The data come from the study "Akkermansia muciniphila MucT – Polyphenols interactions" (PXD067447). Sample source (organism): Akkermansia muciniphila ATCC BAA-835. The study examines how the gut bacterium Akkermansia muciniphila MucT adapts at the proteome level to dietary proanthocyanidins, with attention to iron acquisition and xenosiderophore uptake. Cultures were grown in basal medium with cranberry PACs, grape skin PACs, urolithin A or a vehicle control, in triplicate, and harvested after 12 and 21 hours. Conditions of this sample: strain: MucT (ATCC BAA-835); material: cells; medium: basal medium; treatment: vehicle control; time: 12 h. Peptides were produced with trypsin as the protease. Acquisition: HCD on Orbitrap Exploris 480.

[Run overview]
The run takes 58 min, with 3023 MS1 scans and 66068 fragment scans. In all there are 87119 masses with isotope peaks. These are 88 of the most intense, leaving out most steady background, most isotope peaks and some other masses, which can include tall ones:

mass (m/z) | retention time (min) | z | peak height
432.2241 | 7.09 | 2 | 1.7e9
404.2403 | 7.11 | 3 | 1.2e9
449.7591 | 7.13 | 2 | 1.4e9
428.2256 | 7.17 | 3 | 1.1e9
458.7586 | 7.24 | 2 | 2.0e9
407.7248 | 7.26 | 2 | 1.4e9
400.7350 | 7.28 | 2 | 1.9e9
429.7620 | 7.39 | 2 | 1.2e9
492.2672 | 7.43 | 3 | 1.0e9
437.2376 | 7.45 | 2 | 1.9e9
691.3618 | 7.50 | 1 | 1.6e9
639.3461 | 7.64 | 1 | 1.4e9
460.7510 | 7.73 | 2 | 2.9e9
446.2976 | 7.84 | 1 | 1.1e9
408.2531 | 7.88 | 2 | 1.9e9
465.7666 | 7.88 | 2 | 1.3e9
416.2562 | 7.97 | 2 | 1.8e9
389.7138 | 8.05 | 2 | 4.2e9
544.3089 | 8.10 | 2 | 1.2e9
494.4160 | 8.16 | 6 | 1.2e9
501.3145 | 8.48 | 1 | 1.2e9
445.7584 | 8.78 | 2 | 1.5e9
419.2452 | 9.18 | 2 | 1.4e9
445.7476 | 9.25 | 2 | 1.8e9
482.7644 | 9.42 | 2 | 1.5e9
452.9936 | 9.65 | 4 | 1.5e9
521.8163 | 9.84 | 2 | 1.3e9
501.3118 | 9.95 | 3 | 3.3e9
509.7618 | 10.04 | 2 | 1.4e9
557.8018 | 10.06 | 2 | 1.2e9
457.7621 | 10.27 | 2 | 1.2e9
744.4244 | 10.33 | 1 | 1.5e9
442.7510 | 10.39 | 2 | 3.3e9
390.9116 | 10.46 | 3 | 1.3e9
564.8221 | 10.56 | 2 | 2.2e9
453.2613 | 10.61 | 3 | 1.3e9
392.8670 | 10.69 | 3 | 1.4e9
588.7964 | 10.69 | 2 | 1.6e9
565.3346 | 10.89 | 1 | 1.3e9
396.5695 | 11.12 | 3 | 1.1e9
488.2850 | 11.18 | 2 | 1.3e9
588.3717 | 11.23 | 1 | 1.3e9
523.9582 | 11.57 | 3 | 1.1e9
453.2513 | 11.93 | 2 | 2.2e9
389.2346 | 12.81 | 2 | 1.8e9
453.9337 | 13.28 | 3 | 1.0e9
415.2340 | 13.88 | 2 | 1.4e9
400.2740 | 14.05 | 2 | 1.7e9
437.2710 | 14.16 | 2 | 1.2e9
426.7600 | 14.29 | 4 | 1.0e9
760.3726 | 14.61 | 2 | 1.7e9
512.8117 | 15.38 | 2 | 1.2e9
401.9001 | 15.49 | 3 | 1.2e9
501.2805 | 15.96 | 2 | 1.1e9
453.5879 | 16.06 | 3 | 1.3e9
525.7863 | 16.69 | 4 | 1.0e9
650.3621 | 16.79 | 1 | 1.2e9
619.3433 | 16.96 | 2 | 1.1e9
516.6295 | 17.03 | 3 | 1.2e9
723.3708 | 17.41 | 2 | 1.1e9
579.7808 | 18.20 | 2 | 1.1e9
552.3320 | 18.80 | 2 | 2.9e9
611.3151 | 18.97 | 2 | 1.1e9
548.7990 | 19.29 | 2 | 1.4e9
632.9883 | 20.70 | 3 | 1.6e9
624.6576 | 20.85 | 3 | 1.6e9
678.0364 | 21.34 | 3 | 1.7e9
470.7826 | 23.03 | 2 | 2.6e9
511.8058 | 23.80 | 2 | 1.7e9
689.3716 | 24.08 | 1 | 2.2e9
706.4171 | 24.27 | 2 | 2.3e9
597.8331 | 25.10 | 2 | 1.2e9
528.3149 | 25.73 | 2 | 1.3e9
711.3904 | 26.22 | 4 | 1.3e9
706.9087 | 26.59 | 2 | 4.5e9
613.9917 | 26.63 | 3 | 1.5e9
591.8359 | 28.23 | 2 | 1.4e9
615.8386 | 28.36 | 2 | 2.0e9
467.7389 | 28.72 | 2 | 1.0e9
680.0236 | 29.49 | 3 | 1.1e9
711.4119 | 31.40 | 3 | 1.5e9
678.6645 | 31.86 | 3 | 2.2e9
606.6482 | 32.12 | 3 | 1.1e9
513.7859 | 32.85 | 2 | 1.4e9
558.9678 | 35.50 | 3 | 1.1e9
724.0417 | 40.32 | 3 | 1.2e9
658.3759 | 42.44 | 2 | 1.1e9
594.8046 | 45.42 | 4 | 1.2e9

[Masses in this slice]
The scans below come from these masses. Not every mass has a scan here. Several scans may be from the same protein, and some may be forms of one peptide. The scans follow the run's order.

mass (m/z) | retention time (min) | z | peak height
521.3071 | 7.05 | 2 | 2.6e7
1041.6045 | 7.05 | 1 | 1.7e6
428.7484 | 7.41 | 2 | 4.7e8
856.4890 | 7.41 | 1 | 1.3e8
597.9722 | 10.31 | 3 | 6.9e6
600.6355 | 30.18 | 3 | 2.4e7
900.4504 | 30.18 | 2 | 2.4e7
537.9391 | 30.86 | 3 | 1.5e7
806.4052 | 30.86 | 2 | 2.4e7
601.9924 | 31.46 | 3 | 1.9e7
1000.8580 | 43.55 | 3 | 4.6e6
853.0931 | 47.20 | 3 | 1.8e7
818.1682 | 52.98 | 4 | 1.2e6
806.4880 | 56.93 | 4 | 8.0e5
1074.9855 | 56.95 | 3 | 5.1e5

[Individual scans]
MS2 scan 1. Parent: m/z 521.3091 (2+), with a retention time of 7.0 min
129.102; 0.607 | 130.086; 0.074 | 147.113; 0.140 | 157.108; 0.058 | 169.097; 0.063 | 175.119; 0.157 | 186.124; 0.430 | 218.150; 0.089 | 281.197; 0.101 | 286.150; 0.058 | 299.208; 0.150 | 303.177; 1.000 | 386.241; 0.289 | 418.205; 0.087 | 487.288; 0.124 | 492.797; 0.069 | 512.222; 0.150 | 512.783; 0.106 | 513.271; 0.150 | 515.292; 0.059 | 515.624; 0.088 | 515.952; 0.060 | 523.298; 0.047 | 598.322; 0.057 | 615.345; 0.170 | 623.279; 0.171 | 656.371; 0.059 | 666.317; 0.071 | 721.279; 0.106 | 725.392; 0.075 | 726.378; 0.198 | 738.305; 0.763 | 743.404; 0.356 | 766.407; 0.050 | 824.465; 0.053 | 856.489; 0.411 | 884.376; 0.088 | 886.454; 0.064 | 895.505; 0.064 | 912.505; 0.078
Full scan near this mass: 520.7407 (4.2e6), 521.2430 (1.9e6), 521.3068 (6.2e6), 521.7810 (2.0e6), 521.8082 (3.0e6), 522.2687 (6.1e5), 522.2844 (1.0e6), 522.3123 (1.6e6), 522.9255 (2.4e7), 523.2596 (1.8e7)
Annotated peaks:
y1 +K: 147.113
y2 +A: 218.150
y4 +PA: 386.241
y5 +T: 487.288
y6 +Q: 615.345
y7 +Q: 743.404
y8 +I: 856.489
y9++ +K: 492.797
b2 +GK: 186.124
b3 +I: 299.208
b6 +QQT: 656.371
b8 +PA: 824.465
b9 +A: 895.505
y1-H2O: 129.102
y1-NH3: 130.086
y6-NH3: 598.322
y7-H2O: 725.392
y7-NH3: 726.378
b2-NH3: 169.097
b3-H2O: 281.197
ID: GKIQQTPAAK
Certainty: high
Also possible: none in contention
From: Type II secretion system protein (Amuc_1584, B2ULL7)
Looks chimeric with: RTYSDDQR (2+), giving y1 175.119, y2 303.177, y3 418.205, b5 623.279, b6 738.305, y7 884.376

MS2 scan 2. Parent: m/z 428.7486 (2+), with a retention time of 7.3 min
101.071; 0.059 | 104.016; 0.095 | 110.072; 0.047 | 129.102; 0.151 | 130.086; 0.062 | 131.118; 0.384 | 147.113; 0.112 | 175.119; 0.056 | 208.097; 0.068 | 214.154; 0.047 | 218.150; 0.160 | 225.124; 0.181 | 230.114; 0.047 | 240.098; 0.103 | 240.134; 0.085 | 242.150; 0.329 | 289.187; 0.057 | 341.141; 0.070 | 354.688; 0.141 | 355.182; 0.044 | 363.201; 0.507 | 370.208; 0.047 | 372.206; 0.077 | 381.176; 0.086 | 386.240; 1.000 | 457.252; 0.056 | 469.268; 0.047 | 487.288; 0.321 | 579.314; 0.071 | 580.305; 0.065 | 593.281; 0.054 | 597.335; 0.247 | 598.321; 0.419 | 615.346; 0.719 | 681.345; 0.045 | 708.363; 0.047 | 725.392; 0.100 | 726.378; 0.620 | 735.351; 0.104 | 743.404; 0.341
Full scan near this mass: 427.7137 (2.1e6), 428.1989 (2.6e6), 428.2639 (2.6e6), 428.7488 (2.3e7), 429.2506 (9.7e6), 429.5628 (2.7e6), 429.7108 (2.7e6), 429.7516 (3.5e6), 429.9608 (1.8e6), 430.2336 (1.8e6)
Relative to scan 1, this peptide measures about 185.12 Da lighter. Shared peaks include scan 1's y1, y2, y4, y5, y6 and y7.
Annotated peaks:
y1 +K: 147.113
y2 +A: 218.150
y3 +A: 289.187
y4 +P: 386.240
y5 +T: 487.288
y6 +Q: 615.346
y7 +Q: 743.404
y7++: 372.206
b2 +IQ: 242.150
b3 +Q: 370.208
y1-H2O: 129.102
y1-NH3: 130.086
y6-H2O: 597.335
y6-NH3: 598.321
y7-H2O: 725.392
y7-NH3: 726.378
y7-H2O++: 363.201
b2-NH3: 225.124
a2: 214.154
QT internal: 230.114
PAA internal: 240.134
immonium Q: 101.071
ID: IQQTPAAK
Certainty: high
Also possible: none in contention
From: Type II secretion system protein (Amuc_1584, B2ULL7)

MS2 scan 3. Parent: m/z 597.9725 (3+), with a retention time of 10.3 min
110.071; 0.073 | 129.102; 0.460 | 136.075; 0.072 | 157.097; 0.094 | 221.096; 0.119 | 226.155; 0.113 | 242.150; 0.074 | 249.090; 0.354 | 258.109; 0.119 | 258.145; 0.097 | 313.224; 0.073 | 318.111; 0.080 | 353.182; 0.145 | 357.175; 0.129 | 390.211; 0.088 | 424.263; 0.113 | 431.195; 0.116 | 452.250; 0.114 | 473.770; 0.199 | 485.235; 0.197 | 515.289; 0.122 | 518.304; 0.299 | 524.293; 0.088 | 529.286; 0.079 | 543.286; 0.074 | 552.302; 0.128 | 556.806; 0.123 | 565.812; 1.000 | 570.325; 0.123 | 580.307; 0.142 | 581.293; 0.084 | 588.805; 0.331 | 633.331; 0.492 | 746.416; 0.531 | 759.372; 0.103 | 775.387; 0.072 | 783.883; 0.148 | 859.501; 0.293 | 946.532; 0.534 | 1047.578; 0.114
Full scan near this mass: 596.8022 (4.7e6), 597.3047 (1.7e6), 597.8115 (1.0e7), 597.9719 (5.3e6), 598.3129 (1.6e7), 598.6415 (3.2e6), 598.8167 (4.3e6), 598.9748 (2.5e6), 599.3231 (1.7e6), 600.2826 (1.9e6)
Annotated peaks:
y13++: 783.883
b2 +PK: 226.155
b13++: 759.372
y1-H2O: 129.102
y2-NH3: 258.145
immonium H: 110.071
immonium Y: 136.075
ID: PKYQYTALDHKGDQK
Certainty: low
Also possible: none in contention
From: Type II secretion system protein (Amuc_1584, B2ULL7), if the peptide is right
Looks chimeric with: M[+15.9949]TSLIDKNTR (2+), giving b2 249.090, y3 390.211, y4 518.304, y5 633.331, y6 746.416, y7 859.501, y8 946.532, y9 1047.578

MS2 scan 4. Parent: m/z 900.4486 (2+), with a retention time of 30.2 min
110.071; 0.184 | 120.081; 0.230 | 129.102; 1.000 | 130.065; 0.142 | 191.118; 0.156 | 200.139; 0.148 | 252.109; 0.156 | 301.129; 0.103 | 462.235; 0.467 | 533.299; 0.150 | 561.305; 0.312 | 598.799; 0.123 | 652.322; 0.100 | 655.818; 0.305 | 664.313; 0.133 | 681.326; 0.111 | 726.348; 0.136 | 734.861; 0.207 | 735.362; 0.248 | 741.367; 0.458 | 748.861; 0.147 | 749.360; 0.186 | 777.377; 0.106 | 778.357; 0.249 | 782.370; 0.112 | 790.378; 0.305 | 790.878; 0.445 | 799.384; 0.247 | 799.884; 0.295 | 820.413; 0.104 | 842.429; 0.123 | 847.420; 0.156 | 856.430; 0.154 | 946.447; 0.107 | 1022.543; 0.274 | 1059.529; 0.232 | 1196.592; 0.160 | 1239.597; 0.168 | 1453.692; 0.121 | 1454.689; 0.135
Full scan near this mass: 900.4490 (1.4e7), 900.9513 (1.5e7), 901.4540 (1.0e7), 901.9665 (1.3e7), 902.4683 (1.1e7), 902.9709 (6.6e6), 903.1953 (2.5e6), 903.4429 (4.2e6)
Annotated peaks:
y6: 741.367
y9 +PAI: 1022.543
y11 +CN: 1239.597
y13 +DV: 1453.692
b4: 462.235
b5 +V: 561.305
b6 +C: 664.313
b7 +N: 778.357
b9 +PA: 946.447
b10 +I: 1059.529
b11 +H: 1196.592
b11++: 598.799
b12++ +N: 655.818
b13++ +W: 748.861
b14++ +T: 799.384
b14-H2O++: 790.378
b14-NH3++: 790.878
b15-NH3++: 847.420
a2: 191.118
AK internal: 200.139
HN internal: 252.109
NW internal: 301.129
immonium H: 110.071
immonium F: 120.081
b13++ isotope: 749.360
b14++ isotope: 799.884
y13 isotope: 1454.689
ID: FAKDVCNPAIHNWTIA
Certainty: high
Also possible: none in contention
From: Uncharacterized protein (Amuc_0533, B2UP01)

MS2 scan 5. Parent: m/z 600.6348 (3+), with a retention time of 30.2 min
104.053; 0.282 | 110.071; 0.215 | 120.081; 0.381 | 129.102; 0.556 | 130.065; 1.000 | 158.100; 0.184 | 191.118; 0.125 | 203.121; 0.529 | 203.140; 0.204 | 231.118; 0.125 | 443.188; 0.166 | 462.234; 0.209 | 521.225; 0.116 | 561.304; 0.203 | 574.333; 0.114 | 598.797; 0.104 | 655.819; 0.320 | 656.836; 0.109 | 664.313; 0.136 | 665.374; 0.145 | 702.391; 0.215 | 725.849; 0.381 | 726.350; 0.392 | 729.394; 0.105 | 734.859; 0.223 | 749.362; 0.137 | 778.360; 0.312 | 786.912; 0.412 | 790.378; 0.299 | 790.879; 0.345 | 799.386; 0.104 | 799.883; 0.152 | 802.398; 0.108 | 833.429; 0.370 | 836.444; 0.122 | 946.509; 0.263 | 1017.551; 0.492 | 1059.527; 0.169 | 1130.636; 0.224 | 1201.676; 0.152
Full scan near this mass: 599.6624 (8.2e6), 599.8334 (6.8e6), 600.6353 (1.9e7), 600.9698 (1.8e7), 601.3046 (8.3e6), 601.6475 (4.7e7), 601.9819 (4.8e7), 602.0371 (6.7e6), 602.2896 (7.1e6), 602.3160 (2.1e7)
Same neutral mass as scan 4, at another charge and at about the same time. The peaks in common include that scan's b4, b5, b6, b7, b10, b11++, b12++ and b14++.
Annotated peaks:
y2 +IA: 203.140
b4: 462.234
b5 +V: 561.304
b6 +C: 664.313
b7 +N: 778.360
b10 +PAI: 1059.527
b11++ +H: 598.797
b12++ +N: 655.819
b14++ +WT: 799.386
y7-H2O: 836.444
b14-H2O++: 790.378
b14-NH3++: 790.879
a2: 191.118
immonium H: 110.071
immonium F: 120.081
b14++ isotope: 799.883
ID: FAKDVCNPAIHNWTIA
Certainty: high
Also possible: none in contention
From: Uncharacterized protein (Amuc_0533, B2UP01)

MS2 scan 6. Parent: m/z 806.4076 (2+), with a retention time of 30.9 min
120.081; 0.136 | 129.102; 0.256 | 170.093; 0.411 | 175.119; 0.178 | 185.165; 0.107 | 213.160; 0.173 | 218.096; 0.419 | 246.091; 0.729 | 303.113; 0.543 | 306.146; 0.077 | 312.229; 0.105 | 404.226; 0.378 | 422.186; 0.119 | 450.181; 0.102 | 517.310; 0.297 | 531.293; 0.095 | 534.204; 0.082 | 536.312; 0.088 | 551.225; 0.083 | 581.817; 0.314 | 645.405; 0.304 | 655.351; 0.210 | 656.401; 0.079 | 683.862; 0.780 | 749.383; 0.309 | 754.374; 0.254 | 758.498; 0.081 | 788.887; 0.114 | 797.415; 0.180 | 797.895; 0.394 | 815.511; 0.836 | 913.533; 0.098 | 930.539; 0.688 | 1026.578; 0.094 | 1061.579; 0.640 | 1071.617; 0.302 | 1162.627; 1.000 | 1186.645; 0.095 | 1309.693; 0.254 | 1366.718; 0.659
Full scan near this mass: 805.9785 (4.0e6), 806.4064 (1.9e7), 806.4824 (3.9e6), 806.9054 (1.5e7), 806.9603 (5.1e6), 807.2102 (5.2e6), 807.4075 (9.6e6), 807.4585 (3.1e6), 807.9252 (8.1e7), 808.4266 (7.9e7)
Annotated peaks:
y1 +R: 175.119
y3 +TQ: 404.226
y4 +I: 517.310
y5 +K: 645.405
y7 +GL: 815.511
y8 +D: 930.539
y9 +M: 1061.579
y9++: 531.293
y10 +T: 1162.627
y10++: 581.817
y11 +F: 1309.693
y11++: 655.351
y12 +G: 1366.718
y12++: 683.862
y13++ +M: 749.383
b2 +NM: 246.091
b3 +G: 303.113
b4 +F: 450.181
b5 +T: 551.225
b5-NH3: 534.204
a2: 218.096
a4: 422.186
precursor-NH3++: 797.895
GFT internal: 306.146
immonium F: 120.081
ID: NMGFTMDGLKITQR
Certainty: high
Also possible: none in contention
From: Uncharacterized protein (Amuc_0533, B2UP01)

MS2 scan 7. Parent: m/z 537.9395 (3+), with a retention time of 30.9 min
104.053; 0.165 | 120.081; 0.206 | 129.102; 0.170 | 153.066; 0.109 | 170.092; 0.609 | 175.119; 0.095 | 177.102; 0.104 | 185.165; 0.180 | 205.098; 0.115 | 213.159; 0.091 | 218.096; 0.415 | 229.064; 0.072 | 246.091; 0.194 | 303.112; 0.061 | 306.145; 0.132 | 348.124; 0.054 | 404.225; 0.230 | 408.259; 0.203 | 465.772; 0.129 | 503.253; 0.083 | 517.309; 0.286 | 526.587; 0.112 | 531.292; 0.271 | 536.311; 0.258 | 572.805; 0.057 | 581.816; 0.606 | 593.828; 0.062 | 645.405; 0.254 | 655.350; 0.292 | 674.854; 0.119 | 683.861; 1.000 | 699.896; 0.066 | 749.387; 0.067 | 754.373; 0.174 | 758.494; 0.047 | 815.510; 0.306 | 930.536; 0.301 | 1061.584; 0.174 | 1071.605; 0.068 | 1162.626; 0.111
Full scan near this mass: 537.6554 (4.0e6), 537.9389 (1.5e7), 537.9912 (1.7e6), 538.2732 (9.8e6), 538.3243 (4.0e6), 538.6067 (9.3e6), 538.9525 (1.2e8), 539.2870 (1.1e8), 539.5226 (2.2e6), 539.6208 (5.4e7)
Same neutral mass as scan 6, in a different charge state and at about the same time. Recurring here: scan 6's y8, y9, y9++, y10, y10++, y11++, y12++ and y13++.
Annotated peaks:
y1 +R: 175.119
y3 +TQ: 404.225
y4 +I: 517.309
y5 +K: 645.405
y6 +L: 758.494
y7 +G: 815.510
y7++: 408.259
y8 +D: 930.536
y8++: 465.772
y9 +M: 1061.584
y9++: 531.292
y10 +T: 1162.626
y10++: 581.816
y11++ +F: 655.350
y12++ +G: 683.861
y13++ +M: 749.387
b2 +NM: 246.091
b3 +G: 303.112
y12-H2O++: 674.854
b2-NH3: 229.064
a2: 218.096
GF-CO internal: 177.102
GF internal: 205.098
GFT internal: 306.145
TMD internal: 348.124
immonium M: 104.053
immonium F: 120.081
ID: NMGFTMDGLKITQR
Certainty: high
Also possible: none in contention
From: Uncharacterized protein (Amuc_0533, B2UP01)

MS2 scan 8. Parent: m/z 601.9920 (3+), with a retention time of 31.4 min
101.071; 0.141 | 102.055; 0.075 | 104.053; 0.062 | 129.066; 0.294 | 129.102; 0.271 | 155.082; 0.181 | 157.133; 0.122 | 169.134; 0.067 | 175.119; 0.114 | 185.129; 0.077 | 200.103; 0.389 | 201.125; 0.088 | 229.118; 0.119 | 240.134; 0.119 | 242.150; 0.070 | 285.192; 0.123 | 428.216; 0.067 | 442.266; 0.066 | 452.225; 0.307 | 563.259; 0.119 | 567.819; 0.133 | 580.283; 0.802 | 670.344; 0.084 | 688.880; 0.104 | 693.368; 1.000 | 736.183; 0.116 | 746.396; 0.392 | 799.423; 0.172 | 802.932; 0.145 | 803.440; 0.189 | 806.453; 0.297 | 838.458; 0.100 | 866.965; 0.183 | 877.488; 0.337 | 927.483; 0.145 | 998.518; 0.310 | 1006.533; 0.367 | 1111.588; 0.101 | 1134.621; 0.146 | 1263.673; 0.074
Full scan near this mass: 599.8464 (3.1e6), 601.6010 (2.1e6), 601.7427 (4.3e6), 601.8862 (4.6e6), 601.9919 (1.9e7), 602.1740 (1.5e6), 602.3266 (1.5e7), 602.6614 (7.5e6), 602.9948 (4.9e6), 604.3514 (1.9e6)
Annotated peaks:
y1 +R: 175.119
y3 +NY: 452.225
y4 +Q: 580.283
y5 +L: 693.368
y6 +I: 806.453
y7 +A: 877.488
y8 +E: 1006.533
y9 +K: 1134.621
y9++: 567.819
y10 +E: 1263.673
y11++ +L: 688.880
y12++ +D: 746.396
y13++ +L: 802.932
y14++ +A: 838.458
y15++ +G: 866.965
b2 +AG: 129.066
b3 +A: 200.103
b5 +LD: 428.216
b7 +LE: 670.344
b9 +KE: 927.483
b10 +A: 998.518
b11 +I: 1111.588
y4-NH3: 563.259
a2: 101.071
AL-CO internal: 157.133
AL internal: 185.129
LD-CO internal: 201.125
LD internal: 229.118
LQ internal: 242.150
KEAI internal: 442.266
immonium E: 102.055
y13++ isotope: 803.440
ID: AGALDLEKEAILQNYR
Certainty: high
Also possible: none in contention
From: Uncharacterized protein (Amuc_0533, B2UP01)

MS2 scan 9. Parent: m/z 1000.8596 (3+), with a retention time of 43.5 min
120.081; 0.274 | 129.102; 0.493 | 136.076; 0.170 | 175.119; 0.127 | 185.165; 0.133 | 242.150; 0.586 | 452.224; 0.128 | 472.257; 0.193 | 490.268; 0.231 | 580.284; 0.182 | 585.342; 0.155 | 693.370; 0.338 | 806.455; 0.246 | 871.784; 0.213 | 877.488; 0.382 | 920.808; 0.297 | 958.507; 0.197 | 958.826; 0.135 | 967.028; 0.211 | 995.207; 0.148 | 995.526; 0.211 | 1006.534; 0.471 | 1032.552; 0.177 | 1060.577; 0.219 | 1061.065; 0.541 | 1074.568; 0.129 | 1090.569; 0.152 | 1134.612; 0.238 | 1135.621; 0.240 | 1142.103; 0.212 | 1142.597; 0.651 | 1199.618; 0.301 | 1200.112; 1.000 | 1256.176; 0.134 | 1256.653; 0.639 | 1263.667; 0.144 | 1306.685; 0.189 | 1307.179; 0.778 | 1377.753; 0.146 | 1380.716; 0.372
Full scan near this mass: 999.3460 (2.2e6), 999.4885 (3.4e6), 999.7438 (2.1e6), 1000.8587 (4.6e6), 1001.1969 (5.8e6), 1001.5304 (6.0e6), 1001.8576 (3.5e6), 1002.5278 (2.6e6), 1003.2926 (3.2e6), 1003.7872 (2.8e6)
Compared with scan 8, the neutral mass is about 1196.60 Da heavier. The peaks in common include scan 8's y3, y4, y5, y6, y7, y8, y9 and y10.
Annotated peaks:
y1 +R: 175.119
y3 +NY: 452.224
y4 +Q: 580.284
y5 +L: 693.370
y6 +I: 806.455
y7 +A: 877.488
y8 +E: 1006.534
y9 +K: 1134.612
y10 +E: 1263.667
y19++: 1060.577
y20++ +Y: 1142.103
y21++ +D: 1199.618
y23++ +TI: 1306.685
b3 +GAL: 242.150
b5 +FT: 490.268
b5-H2O: 472.257
b6-H2O: 585.342
immonium F: 120.081
immonium Y: 136.076
y9 isotope: 1135.621
ID: GALFTIDYGMKAGALDLEKEAILQNYR
Certainty: high
Also possible: none in contention
From: Uncharacterized protein (Amuc_0533, B2UP01)

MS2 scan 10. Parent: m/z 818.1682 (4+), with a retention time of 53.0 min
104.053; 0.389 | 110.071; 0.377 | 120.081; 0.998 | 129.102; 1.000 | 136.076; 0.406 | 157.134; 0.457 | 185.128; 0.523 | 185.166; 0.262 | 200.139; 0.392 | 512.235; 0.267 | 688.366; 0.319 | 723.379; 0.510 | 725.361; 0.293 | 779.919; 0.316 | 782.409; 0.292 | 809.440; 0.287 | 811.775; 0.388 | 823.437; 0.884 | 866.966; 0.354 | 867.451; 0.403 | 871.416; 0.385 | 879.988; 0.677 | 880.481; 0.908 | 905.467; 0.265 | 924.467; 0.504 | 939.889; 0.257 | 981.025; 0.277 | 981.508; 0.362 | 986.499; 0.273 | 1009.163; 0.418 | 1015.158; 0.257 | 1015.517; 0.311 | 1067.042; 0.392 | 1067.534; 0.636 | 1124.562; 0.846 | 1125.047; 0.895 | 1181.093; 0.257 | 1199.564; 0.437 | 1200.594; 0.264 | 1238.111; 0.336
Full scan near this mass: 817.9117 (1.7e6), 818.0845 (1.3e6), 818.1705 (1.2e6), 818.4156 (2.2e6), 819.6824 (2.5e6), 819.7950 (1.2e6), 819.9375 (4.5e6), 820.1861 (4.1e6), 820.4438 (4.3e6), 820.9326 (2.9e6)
Annotated peaks: none
ID: not identified

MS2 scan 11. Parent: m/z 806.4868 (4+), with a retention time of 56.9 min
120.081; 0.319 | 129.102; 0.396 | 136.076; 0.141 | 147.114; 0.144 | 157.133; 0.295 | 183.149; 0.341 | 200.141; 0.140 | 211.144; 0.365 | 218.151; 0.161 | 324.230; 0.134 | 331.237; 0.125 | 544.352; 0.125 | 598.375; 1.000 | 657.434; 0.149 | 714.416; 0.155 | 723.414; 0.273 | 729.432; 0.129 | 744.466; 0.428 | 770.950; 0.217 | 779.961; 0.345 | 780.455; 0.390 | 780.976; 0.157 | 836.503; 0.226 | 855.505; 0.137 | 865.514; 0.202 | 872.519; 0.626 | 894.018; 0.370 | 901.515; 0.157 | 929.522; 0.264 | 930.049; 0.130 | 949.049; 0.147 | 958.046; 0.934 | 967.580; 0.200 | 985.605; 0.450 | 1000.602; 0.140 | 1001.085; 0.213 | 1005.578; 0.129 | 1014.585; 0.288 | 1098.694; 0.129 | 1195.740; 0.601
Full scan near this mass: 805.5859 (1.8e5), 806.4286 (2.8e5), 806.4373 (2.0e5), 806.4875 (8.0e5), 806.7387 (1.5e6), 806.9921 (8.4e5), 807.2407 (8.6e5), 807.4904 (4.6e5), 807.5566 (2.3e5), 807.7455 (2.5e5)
Annotated peaks:
y1 +K: 147.114
y2 +A: 218.151
y3 +L: 331.237
y5 +NV: 544.352
y6 +L: 657.434
y7 +S: 744.466
y8 +Q: 872.519
y9 +L: 985.605
y10 +L: 1098.694
y11 +P: 1195.740
y11++: 598.375
b2 +AK: 200.141
b13++: 723.414
b14++ +L: 779.961
b15++ +I: 836.503
b16++ +D: 894.018
b17++ +A: 929.522
b18++ +G: 958.046
b19++ +L: 1014.585
y1-H2O: 129.102
y8-NH3: 855.505
y9-H2O: 967.580
b13-H2O++: 714.416
b14-H2O++: 770.950
b18-H2O++: 949.049
b19-H2O++: 1005.578
LP-CO internal: 183.149
LP internal: 211.144
LPL internal: 324.230
immonium F: 120.081
ID: AKALMIFTRQLATLIDAGLPLLQSLNVLAK
Certainty: fairly high
Also possible: none in contention
From: Type II secretion system protein (Amuc_1584, B2ULL7)

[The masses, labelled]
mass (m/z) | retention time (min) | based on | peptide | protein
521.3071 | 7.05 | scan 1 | GKIQQTPAAK | Type II secretion system protein (B2ULL7)
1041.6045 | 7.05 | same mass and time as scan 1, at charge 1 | GKIQQTPAAK | Type II secretion system protein (B2ULL7)
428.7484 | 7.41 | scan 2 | IQQTPAAK | Type II secretion system protein (B2ULL7)
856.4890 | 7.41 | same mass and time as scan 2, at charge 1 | IQQTPAAK | Type II secretion system protein (B2ULL7)
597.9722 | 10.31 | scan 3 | PKYQYTALDHKGDQK (uncertain) | Type II secretion system protein (B2ULL7), if the peptide is right
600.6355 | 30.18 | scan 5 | FAKDVCNPAIHNWTIA | Uncharacterized protein (B2UP01)
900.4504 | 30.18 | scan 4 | FAKDVCNPAIHNWTIA | Uncharacterized protein (B2UP01)
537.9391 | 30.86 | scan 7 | NMGFTMDGLKITQR | Uncharacterized protein (B2UP01)
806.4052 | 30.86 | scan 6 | NMGFTMDGLKITQR | Uncharacterized protein (B2UP01)
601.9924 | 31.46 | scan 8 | AGALDLEKEAILQNYR | Uncharacterized protein (B2UP01)
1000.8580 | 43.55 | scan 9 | GALFTIDYGMKAGALDLEKEAILQNYR | Uncharacterized protein (B2UP01)
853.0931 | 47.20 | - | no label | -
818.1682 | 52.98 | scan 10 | no label | -
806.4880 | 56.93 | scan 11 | AKALMIFTRQLATLIDAGLPLLQSLNVLAK | Type II secretion system protein (B2ULL7)
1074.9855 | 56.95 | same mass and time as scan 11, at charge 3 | AKALMIFTRQLATLIDAGLPLLQSLNVLAK | Type II secretion system protein (B2ULL7)

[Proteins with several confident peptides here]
- Scans 1, 2 and 11: 3 peptides of Type II secretion system protein (Amuc_1584, B2ULL7). These scans cover residues 48-57 and 76-105 of its 422 residues. Scan 3 may belong here too.
- Scans 4, 5, 6, 7, 8 and 9: 4 peptides of Uncharacterized protein (Amuc_0533, B2UP01). These scans cover residues 93-119, 123-136 and 152-167 of its 167 residues.